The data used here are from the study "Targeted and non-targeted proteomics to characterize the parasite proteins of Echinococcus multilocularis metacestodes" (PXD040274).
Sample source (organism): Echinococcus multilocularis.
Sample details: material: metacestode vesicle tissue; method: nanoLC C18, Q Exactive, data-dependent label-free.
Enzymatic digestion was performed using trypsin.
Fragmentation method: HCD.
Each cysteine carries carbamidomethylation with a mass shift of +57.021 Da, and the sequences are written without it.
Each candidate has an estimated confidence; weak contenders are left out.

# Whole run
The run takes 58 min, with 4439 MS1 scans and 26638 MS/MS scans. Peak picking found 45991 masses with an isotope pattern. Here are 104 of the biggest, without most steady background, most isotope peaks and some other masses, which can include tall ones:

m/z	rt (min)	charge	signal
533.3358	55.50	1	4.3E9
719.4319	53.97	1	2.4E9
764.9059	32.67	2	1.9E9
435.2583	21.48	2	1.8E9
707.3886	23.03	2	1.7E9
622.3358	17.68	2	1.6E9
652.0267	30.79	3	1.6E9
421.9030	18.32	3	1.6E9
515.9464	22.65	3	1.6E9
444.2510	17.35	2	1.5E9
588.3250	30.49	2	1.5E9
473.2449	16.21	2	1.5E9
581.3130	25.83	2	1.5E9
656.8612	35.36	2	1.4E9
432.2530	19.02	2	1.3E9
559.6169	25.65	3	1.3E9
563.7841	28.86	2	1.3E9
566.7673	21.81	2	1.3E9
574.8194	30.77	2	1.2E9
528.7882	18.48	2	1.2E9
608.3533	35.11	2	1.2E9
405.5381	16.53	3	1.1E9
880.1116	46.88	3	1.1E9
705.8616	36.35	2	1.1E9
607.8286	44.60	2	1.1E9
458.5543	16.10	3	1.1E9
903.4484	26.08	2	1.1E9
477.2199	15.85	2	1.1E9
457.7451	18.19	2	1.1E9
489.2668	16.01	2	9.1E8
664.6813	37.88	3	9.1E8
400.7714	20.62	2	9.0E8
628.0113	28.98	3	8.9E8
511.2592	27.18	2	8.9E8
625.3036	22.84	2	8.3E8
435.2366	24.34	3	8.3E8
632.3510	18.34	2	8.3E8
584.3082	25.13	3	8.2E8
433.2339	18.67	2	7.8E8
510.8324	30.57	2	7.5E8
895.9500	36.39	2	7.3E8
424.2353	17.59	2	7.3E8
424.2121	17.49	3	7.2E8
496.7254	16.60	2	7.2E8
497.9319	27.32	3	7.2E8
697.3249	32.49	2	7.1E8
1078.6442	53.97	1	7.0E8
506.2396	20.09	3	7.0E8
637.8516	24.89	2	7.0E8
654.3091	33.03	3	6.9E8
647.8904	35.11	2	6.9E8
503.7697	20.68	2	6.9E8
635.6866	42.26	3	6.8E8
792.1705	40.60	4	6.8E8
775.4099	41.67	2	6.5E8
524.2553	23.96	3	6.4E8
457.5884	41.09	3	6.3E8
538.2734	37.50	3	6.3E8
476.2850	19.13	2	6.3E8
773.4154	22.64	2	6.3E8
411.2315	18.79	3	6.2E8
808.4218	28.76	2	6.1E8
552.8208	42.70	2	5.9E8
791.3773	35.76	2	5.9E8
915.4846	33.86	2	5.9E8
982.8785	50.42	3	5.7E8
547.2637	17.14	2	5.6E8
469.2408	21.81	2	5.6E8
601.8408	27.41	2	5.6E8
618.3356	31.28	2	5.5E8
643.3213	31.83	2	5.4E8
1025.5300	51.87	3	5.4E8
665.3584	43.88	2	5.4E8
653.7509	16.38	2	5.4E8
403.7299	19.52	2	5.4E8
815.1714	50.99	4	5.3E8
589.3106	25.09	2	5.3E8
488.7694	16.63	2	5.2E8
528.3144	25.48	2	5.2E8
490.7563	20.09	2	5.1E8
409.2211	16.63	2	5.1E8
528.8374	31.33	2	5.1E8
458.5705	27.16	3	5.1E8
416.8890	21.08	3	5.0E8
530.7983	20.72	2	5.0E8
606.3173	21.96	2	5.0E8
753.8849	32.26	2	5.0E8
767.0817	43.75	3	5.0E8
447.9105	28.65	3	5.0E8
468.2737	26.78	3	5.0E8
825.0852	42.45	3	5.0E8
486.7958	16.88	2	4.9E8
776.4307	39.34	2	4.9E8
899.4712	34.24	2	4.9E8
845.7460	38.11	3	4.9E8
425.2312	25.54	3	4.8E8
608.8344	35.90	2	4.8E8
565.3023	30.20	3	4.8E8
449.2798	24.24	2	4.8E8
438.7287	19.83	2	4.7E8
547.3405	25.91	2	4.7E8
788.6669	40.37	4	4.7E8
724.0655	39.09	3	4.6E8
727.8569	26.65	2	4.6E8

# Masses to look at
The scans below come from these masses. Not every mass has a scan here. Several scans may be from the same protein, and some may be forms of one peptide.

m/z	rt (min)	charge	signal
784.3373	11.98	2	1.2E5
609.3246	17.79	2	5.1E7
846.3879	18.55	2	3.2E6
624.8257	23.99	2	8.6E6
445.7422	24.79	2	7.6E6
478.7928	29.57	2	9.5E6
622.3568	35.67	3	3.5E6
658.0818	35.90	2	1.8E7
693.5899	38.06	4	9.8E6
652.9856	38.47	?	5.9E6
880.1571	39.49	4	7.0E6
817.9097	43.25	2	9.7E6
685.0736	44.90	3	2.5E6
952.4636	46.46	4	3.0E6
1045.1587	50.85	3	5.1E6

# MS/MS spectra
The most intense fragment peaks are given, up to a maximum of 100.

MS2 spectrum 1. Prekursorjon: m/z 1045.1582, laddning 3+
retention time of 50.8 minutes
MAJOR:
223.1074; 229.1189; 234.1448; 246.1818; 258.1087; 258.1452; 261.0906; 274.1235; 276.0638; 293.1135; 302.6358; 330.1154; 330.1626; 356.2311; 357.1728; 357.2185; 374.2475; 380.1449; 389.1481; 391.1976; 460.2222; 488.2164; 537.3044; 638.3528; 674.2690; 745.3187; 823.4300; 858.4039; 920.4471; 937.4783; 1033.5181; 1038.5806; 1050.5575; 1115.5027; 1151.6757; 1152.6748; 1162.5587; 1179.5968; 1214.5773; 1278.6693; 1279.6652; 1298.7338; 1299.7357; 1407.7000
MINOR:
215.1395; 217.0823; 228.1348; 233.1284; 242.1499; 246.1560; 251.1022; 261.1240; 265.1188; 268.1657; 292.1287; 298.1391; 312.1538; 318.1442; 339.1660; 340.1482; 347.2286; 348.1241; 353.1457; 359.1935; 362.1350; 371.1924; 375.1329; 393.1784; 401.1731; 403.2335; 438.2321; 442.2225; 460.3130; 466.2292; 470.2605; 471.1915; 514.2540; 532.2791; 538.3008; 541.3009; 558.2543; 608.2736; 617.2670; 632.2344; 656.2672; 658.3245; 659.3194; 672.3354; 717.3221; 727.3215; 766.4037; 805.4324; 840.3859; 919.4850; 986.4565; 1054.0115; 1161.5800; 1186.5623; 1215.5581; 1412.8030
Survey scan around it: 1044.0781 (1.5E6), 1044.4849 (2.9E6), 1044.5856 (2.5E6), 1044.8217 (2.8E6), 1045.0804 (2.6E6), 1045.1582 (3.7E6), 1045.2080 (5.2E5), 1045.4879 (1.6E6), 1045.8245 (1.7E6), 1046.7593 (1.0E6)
Marked peaks:
246.1818: y2 +VK
537.3044: y4 +YQ
638.3528: y5 +T
766.4037: y6 +Q
823.4300: y7 +G
937.4783: y8 +N
1050.5575: y9 +L
1179.5968: y10 +E
1278.6693: y11 +V
1407.7000: y12 +E
274.1235: b2 +LC
389.1481: b3 +D
488.2164: b4 +V
674.2690: b6 +GE
745.3187: b7 +A
858.4039: b8 +I
986.4565: b9 +Q
1115.5027: b10 +E
1214.5773: b11 +V
356.2311: y3-H2O
357.2185: y3-NH3
805.4324: y7-H2O
920.4471: y8-NH3
1033.5181: y9-NH3
1161.5800: y10-H2O
1162.5587: y10-NH3
656.2672: b6-H2O
840.3859: b8-H2O
460.2222: a4
717.3221: a7
217.0823: int(ES)
223.1074: int(SY-CO)
228.1348: int(LN)
229.1189: int(EV)
242.1499: int(IQ)
251.1022: int(SY)
258.1087: int(QE)
261.0906: int(ME)
265.1188: int(TY)
276.0638: int(CD)
292.1287: int(YQ)
293.1135: int(YE)
348.1241: int(MES)
362.1350: int(ESY-H2O)
371.1924: int(IQE)
375.1329: int(CDV)
380.1449: int(ESY)
391.1976: int(YQV)
393.1784: int(QTY)
470.2605: int(IQEV)
1279.6652: y11 isotope
Shortlist: {"LCDVGEAIQEVMESYEVELNGQTYQVK via the M+2 peak": "99%"}
From: Methionine aminopeptidase 2 (EmuJ_000820900, A0A068YEH4)

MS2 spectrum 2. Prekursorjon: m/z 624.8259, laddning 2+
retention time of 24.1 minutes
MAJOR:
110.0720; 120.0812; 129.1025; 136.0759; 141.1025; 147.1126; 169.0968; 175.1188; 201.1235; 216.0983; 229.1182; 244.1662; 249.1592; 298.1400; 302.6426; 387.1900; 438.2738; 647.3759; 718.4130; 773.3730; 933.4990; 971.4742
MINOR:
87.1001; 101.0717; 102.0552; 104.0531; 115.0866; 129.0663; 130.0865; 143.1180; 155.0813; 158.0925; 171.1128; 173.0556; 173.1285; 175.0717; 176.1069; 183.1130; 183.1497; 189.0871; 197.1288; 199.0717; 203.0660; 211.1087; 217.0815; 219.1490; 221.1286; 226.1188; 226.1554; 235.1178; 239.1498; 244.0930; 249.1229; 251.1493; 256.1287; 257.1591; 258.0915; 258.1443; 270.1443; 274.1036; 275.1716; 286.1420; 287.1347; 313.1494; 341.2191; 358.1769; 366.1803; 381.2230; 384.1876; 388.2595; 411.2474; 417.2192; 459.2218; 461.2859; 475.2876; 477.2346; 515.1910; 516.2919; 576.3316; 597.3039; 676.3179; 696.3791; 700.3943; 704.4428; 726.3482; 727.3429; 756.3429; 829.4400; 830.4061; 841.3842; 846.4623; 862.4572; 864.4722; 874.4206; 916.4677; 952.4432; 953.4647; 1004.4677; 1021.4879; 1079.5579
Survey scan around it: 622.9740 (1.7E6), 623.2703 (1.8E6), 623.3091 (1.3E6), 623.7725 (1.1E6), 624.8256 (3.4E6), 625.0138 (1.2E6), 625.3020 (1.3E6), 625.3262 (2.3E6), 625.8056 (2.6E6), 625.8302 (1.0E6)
Marked peaks:
147.1126: y1 +K
275.1716: y2 +Q
388.2595: y3 +L
475.2876: y4 +S
576.3316: y5 +T
647.3759: y6 +A
718.4130: y7 +A
846.4623: y8 +Q
933.4990: y9 +S
203.0660: b2 +DS
129.1025: y1-H2O
130.0865: y1-NH3
257.1591: y2-H2O
258.1443: y2-NH3
700.3943: y7-H2O
829.4400: y8-NH3
916.4677: y9-NH3
298.1400: b3-H2O
756.3429: b8-H2O
175.0717: a2
101.0717: imm Q
Shortlist: {"DSISQAATSLQK": "99%"}
From: Expressed conserved protein (EmuJ_000523100, A0A068XZU4)
Likely co-fragmented peptide: EVFTPCVQNR (2+, m/z 625.30): y1 175.1188, b2 229.1182, y3 417.2192, b4 477.2346, y4 516.2919, y5 676.3179, y6 773.3730, y7 874.4206, y8 1021.4879

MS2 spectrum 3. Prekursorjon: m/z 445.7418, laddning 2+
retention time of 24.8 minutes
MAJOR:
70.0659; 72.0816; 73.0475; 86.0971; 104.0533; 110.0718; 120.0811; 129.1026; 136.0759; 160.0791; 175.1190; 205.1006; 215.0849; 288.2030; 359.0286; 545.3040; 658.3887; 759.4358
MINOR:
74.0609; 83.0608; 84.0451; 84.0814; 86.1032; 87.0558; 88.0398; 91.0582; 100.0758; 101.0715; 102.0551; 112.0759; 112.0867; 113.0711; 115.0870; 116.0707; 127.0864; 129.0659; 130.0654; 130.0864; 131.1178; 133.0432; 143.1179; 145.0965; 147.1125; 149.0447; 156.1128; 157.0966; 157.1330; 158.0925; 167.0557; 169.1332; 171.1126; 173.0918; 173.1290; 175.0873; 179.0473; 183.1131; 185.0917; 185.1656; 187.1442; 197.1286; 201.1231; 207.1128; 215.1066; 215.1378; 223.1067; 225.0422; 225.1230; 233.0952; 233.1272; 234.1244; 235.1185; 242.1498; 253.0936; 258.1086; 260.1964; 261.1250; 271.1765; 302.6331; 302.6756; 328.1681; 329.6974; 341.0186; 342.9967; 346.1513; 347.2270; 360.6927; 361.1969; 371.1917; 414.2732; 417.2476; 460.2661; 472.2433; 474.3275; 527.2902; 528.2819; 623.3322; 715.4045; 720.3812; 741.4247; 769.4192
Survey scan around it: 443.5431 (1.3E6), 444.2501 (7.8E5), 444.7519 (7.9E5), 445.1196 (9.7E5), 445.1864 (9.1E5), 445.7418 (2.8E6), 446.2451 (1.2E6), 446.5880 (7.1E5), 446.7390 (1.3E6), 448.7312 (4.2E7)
Marked peaks:
175.1190: y1 +R
288.2030: y2 +L
417.2476: y3 +E
545.3040: y4 +Q
658.3887: y5 +L
329.6974: y5 2+
759.4358: y6 +T
233.0952: b2 +MT
158.0925: y1-NH3
271.1765: y2-NH3
527.2902: y4-H2O
528.2819: y4-NH3
741.4247: y6-H2O
215.0849: b2-H2O
328.1681: b3-H2O
205.1006: a2
371.1917: int(LQE)
472.2433: int(TLQE)
74.0609: imm T
84.0451: imm E-H2O
86.0971: imm L/I
101.0715: imm Q
102.0551: imm E
104.0533: imm M
112.0867: imm R-NH3
Shortlist: {"MTLQELR": "99%"}
From: Methionine aminopeptidase 2 (EmuJ_000820900, A0A068YEH4)

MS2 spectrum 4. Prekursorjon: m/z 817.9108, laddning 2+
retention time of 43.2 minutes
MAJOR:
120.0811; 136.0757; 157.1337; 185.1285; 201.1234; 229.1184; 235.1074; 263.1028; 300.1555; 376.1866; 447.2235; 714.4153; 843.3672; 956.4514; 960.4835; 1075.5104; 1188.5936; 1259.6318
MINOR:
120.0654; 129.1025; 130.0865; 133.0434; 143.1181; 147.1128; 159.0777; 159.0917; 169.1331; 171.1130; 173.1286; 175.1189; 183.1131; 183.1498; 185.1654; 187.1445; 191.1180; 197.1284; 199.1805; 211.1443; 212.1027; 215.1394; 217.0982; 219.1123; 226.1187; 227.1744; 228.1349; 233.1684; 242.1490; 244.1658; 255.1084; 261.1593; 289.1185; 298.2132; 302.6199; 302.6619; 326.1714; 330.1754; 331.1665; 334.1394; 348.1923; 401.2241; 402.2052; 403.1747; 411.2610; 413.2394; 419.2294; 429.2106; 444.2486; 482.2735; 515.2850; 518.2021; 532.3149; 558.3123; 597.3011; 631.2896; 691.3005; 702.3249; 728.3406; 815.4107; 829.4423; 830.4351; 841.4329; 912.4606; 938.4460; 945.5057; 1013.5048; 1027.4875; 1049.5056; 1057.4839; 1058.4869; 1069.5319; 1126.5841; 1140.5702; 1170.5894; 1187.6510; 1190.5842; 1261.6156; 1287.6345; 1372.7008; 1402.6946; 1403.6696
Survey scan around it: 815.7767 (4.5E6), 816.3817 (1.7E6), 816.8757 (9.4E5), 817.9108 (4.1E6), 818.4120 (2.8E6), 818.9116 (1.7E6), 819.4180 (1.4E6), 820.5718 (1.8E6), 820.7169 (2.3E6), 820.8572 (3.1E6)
Marked peaks: no ion series assigned
Shortlist: no peptide assigned

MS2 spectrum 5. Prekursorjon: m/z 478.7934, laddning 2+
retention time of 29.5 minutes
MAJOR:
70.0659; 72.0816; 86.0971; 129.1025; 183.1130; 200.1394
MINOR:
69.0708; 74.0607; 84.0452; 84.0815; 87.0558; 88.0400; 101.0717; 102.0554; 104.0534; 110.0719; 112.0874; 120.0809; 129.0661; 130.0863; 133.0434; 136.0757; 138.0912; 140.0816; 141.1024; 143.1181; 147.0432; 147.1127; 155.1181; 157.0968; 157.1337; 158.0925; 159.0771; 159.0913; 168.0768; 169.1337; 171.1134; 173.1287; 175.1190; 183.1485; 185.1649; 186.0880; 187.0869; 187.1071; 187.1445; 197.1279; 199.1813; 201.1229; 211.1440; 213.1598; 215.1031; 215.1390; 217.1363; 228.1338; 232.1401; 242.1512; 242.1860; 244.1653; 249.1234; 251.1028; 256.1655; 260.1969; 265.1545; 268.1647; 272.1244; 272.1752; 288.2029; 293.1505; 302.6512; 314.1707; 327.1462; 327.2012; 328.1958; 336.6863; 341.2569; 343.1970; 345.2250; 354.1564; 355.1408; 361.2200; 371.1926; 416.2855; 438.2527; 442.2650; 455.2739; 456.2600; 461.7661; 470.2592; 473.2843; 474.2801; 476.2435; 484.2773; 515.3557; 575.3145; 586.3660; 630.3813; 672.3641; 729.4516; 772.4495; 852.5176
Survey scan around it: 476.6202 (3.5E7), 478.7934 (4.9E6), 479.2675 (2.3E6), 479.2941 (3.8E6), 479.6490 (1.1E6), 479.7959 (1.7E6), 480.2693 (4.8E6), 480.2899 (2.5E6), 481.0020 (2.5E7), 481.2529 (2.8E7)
Marked peaks:
147.1127: y1 +K
260.1969: y2 +I
416.2855: y4 +GV
515.3557: y5 +V
630.3813: y6 +D
729.4516: y7 +V
228.1338: b2 +NL
327.2012: b3 +V
129.1025: y1-H2O
130.0863: y1-NH3
242.1860: y2-H2O
341.2569: y3-H2O
87.0558: a1
200.1394: a2
157.0968: int(VG)
185.1649: int(LV-CO)
187.1071: int(VD-CO)
213.1598: int(LV)
215.1031: int(VD)
256.1655: int(VGV)
272.1244: int(DVG)
314.1707: int(VDV)
371.1926: int(VDVG)
72.0816: imm V
84.0815: imm K-NH3
86.0971: imm L/I
88.0400: imm D
Shortlist: {"NLVDVGVIK": "99%"}
From: Methionine aminopeptidase 2 (EmuJ_000820900, A0A068YEH4)
Likely co-fragmented peptide: QGWIQLGR (2+, m/z 479.27): y1 175.1190, b2 186.0880, y2 232.1401, y3 345.2250, y4 473.2843, y5 586.3660, y6 772.4495

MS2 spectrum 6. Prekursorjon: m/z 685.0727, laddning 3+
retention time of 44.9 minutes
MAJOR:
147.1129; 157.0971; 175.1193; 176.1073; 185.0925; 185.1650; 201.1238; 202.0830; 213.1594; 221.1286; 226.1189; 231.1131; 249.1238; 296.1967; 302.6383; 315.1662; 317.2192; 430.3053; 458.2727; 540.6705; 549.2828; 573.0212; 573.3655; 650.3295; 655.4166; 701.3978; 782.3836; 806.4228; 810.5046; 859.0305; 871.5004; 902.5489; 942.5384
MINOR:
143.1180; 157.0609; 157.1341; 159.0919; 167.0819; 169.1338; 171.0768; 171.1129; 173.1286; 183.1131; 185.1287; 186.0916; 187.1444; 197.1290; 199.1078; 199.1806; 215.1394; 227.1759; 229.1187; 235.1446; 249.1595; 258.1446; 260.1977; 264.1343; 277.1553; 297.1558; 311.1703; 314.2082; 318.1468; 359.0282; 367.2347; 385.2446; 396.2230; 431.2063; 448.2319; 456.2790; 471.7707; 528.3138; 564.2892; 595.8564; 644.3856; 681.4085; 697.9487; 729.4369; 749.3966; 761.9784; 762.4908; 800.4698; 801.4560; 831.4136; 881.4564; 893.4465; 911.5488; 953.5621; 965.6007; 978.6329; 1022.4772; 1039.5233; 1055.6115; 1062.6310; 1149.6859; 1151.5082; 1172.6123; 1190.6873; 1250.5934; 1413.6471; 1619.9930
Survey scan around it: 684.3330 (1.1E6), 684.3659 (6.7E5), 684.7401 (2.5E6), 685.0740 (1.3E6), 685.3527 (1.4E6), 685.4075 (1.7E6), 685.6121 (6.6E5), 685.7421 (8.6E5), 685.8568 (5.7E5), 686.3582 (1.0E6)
Marked peaks:
147.1129: y1 +K
260.1977: y2 +L
317.2192: y3 +G
430.3053: y4 +I
655.4166: y6 +PQ
978.6329: y9 +PLL
697.9487: y12 2+ +FLR
761.9784: y13 2+ +Q
1619.9930: y14 +P
810.5046: y14 2+
859.0305: y15 2+ +P
573.0212: y15 3+
902.5489: y16 2+ +S
249.1238: b2 +FT
953.5621: b17 2+
231.1131: b2-H2O
318.1468: b3-H2O
221.1286: a2
396.2230: int(PQIG)
Shortlist: {"FTSPPQFLRPLLPQIGLK via the M+1 peak": "99%"}
From: Titin (A0A068Y1G3)

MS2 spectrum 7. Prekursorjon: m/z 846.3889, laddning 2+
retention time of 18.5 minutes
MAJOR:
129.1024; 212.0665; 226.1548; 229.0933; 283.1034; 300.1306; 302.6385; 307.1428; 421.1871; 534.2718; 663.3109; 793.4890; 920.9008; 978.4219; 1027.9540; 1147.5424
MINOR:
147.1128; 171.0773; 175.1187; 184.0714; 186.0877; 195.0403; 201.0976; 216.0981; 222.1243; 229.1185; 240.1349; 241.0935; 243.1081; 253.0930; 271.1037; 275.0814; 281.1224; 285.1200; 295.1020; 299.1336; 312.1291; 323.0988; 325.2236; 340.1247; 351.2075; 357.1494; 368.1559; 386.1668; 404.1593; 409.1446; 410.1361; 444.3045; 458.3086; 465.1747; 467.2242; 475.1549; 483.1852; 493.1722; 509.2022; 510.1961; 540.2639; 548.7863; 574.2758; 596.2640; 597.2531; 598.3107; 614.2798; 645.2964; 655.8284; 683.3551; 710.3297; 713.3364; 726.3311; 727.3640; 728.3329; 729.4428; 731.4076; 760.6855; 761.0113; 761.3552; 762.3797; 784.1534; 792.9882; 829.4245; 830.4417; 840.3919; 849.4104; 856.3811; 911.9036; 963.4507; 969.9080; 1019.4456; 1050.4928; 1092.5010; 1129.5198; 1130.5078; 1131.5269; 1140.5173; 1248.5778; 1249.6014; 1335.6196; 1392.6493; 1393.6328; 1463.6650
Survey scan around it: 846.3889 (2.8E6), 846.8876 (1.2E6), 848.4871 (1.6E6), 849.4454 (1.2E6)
Marked peaks:
147.1128: y1 +K
307.1428: y2 +C
421.1871: y3 +N
534.2718: y4 +L
663.3109: y5 +E
762.3797: y6 +V
849.4104: y7 +S
963.4507: y8 +N
1050.4928: y9 +S
1147.5424: y10 +P
574.2758: y10 2+
1248.5778: y11 +T
1335.6196: y12 +S
1392.6493: y13 +G
1463.6650: y14 +A
229.0933: b2 +NN
300.1306: b3 +A
357.1494: b4 +G
129.1024: y1-H2O
404.1593: y3-NH3
645.2964: y5-H2O
1129.5198: y10-H2O
1130.5078: y10-NH3
212.0665: b2-NH3
283.1034: b3-NH3
340.1247: b4-NH3
201.0976: a2
186.0877: int(NA)
216.0981: int(AGS)
229.1185: int(VE)
243.1081: int(NAG)
275.0814: int(NC)
281.1224: int(PSN-H2O)
299.1336: int(PSN)
386.1668: int(PSNS)
614.2798: int(PSNSVE)
Shortlist: {"NNAGSTPSNSVELNCK": "99%"}
From: Titin (A0A068Y1G3)

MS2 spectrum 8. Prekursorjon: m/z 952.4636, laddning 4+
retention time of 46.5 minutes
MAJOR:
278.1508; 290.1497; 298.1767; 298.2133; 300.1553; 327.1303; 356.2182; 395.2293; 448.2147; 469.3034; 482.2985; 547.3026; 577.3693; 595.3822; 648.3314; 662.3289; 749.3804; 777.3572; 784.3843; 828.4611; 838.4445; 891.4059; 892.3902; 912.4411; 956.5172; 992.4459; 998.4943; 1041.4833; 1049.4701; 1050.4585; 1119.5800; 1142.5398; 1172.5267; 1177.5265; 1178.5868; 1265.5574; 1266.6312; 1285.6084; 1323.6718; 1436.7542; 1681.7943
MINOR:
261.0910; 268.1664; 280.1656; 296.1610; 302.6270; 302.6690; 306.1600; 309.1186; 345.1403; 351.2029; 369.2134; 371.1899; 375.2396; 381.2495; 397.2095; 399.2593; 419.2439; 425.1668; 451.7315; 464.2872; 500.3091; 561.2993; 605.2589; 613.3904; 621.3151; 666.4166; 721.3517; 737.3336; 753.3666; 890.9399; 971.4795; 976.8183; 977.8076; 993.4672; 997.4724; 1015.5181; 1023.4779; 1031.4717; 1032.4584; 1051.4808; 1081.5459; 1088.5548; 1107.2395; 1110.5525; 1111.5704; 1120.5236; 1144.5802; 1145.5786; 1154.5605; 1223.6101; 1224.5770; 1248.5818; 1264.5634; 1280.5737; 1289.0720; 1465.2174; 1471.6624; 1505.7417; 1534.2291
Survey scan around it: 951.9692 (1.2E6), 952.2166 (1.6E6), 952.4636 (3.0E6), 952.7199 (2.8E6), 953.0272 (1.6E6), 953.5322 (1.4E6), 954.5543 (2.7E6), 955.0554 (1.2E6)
Marked peaks:
448.2147: y4
561.2993: y5 +L
648.3314: y6 +S
749.3804: y7 +T
912.4411: y8 +Y
1041.4833: y9 +E
1172.5267: y10 +M
1285.6084: y11 +I
1471.6624: y13 +GE
1681.7943: y15 +PL
1142.5398: y20 2+
1534.2291: y26 2+
1154.5605: y30 3+
345.1403: b3 +QTD
1023.4779: y9-H2O
327.1303: b3-H2O
425.1668: b4-NH3
721.3517: b7-H2O
268.1664: int(PLG)
278.1508: int(PPT-H2O)
280.1656: int(PTV-H2O)
296.1610: int(PPT)
298.1767: int(PTV)
300.1553: int(LGE)
395.2293: int(PPTV)
397.2095: int(PLGE)
621.3151: int(PICHL)
784.3843: int(PICHLY)
Shortlist: {"QTDPPTVPICHLYPN(deam)KDFPLGEIMEYTSLTDGR via the M+1 peak": "45%", "QTDPPTVPICHLYPNKDFPLGEIMEYTSLTDGR via the M+2 peak": "40%"}
The extra dalton could be deamidation or an isotope peak.
From: Methionine aminopeptidase 2 (EmuJ_000820900, A0A068YEH4)

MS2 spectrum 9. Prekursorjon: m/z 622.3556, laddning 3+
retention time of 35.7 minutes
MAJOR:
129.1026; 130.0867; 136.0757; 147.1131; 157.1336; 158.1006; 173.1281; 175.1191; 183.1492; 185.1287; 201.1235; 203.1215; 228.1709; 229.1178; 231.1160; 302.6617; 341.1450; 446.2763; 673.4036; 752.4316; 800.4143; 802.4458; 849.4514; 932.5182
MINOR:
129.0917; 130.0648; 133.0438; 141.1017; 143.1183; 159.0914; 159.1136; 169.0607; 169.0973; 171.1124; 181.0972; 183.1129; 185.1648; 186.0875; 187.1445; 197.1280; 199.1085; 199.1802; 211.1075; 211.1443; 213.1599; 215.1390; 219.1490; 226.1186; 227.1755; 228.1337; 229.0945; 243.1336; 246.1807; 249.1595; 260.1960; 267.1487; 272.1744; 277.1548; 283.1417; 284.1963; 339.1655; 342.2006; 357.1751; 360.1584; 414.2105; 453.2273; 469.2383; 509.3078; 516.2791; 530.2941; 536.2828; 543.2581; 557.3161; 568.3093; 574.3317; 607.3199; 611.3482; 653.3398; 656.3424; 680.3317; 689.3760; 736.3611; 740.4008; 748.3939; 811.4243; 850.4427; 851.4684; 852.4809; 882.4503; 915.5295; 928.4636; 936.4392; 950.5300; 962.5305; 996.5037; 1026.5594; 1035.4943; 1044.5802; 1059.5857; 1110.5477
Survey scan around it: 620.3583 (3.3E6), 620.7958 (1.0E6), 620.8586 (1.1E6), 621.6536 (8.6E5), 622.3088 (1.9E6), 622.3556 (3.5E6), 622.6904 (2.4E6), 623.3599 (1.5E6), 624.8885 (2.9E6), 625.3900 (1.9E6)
Marked peaks:
147.1131: y1 +K
260.1960: y2 +L
446.2763: y3 +W
574.3317: y4 +Q
673.4036: y5 +V
802.4458: y6 +E
915.5295: y7 +L
557.3161: y9 2+ +PT
185.1287: b2 +AI
284.1963: b3 +V
752.4316: b8
950.5300: b10 +PT
129.1026: y1-H2O
130.0867: y1-NH3
932.5182: b10-H2O
851.4684: b16-NH3 2+
157.1336: a2
226.1186: int(PAG)
339.1655: int(EVQ-H2O)
341.1450: int(PAGD)
342.2006: int(LEV)
357.1751: int(EVQ)
414.2105: int(VQW)
543.2581: int(EVQW)
159.0914: imm W
Shortlist: {"AIVKPAGDPTLEVQWLK": "99%"}
From: Titin (A0A068Y1G3)

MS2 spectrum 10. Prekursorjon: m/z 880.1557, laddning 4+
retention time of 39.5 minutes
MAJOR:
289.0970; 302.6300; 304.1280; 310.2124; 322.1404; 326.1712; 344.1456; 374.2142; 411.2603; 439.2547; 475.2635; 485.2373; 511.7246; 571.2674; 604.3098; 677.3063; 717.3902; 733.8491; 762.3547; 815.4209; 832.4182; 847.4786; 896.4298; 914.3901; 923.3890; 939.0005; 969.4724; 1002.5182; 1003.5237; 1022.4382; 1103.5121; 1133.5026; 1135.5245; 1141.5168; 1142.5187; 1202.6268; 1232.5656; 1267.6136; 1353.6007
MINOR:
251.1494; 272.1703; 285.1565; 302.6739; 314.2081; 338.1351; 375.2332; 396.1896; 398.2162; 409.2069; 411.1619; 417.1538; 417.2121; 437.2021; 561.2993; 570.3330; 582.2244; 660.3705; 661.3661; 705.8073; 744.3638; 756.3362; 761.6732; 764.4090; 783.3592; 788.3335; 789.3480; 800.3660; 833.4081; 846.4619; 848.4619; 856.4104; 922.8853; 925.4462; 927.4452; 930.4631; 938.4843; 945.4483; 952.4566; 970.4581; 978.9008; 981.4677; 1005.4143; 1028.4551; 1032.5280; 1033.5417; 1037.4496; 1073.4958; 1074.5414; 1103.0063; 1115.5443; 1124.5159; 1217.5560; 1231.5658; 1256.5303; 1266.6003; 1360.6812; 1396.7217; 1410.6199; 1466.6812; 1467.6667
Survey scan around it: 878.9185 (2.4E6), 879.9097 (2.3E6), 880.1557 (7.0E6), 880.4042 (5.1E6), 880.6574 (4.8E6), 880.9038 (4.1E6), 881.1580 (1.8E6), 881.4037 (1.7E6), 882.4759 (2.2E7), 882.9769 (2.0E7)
Marked peaks: no ion series assigned
Shortlist: unknown

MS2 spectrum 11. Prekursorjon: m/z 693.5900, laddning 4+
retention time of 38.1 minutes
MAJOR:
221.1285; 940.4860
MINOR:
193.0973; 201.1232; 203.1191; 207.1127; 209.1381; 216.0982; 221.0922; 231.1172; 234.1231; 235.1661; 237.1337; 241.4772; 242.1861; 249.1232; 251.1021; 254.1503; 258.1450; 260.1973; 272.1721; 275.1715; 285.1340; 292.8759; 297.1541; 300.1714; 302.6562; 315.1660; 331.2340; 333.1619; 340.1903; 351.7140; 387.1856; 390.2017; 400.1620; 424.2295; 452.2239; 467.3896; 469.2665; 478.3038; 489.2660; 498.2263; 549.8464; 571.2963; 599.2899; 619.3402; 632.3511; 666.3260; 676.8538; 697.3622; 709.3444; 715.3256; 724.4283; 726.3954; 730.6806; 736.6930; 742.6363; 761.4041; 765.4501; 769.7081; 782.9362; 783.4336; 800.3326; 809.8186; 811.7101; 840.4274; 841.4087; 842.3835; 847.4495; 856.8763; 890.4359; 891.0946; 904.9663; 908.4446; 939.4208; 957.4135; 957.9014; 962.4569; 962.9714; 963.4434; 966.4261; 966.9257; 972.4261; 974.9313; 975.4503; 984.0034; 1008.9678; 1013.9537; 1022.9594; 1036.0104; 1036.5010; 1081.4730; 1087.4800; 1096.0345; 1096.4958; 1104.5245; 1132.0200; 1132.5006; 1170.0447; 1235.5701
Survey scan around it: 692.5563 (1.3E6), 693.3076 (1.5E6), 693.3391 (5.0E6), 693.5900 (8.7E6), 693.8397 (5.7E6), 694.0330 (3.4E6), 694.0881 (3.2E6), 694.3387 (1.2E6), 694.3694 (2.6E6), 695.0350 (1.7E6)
Marked peaks: no ion series assigned
Shortlist: no peptide assigned

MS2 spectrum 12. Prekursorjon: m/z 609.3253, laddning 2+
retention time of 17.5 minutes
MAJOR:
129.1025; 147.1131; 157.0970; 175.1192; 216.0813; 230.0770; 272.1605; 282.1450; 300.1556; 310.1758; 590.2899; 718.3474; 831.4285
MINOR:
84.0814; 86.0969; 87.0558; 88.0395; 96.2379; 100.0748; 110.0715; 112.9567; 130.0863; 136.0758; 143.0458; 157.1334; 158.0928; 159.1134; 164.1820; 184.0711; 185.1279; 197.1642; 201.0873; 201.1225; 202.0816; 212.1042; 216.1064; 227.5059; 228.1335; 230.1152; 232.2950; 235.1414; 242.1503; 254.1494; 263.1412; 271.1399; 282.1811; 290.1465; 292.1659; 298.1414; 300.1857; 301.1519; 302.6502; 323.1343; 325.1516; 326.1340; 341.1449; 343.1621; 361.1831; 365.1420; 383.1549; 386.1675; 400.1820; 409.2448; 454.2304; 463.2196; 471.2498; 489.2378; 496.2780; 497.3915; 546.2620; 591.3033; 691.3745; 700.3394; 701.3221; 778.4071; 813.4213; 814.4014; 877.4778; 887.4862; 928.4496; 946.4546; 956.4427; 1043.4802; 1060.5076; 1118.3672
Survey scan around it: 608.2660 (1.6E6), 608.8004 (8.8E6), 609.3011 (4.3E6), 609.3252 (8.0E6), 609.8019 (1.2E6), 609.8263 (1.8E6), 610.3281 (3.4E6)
Marked peaks: no ion series assigned
Shortlist: no confident match

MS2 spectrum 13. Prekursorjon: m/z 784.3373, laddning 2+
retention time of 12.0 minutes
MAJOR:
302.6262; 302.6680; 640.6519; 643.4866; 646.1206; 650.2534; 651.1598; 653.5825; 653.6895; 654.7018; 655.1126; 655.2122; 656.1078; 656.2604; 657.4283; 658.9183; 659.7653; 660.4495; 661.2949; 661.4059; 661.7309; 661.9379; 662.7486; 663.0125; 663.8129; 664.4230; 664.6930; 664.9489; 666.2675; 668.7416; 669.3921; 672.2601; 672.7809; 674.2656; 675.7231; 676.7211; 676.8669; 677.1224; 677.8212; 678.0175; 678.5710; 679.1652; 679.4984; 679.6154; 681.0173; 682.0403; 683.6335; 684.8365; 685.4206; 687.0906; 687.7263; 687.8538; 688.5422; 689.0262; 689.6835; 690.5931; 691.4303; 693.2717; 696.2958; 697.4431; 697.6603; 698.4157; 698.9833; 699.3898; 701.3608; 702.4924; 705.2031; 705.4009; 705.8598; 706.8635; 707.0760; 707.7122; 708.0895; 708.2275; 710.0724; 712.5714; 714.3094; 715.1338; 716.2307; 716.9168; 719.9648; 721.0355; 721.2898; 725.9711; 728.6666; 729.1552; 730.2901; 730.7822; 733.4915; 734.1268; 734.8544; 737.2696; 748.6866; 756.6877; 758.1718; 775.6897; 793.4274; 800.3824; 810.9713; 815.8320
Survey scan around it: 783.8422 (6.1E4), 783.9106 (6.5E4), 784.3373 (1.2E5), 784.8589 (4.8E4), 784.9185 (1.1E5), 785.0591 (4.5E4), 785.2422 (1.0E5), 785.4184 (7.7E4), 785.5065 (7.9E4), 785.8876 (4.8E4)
Marked peaks: no ion series assigned
Shortlist: unassigned

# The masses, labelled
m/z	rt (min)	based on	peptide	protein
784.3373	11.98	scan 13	unknown	-
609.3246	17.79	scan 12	unknown	-
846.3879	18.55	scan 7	NNAGSTPSNSVELNCK	Titin (A0A068Y1G3)
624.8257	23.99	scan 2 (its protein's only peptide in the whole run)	DSISQAATSLQK	Expressed conserved protein (A0A068XZU4) (rests on one peptide)
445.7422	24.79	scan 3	MTLQELR	Methionine aminopeptidase 2 (A0A068YEH4)
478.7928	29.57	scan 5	NLVDVGVIK	Methionine aminopeptidase 2 (A0A068YEH4)
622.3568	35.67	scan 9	AIVKPAGDPTLEVQWLK	Titin (A0A068Y1G3)
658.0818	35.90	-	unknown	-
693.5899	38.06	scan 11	unknown	-
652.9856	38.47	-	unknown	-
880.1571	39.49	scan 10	unknown	-
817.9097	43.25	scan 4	unknown	-
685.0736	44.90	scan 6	FTSPPQFLRPLLPQIGLK via the M+1 peak	Titin (A0A068Y1G3)
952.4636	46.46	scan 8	QTDPPTVPICHLYPN(deam)KDFPLGEIMEYTSLTDGR via the M+1 peak (uncertain)	Methionine aminopeptidase 2 (A0A068YEH4)
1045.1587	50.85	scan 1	LCDVGEAIQEVMESYEVELNGQTYQVK via the M+2 peak	Methionine aminopeptidase 2 (A0A068YEH4)

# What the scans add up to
- Scans 1, 3, 5 and 8: 4 peptides of Methionine aminopeptidase 2 (EmuJ_000820900, A0A068YEH4). These scans cover residues 85-117, 123-129, 270-296 and 407-415 of its 451 residues.
- Scans 6, 7 and 9: 3 peptides of Titin (A0A068Y1G3). These scans cover residues 402-418, 515-532 and 598-613 of its 1055 residues.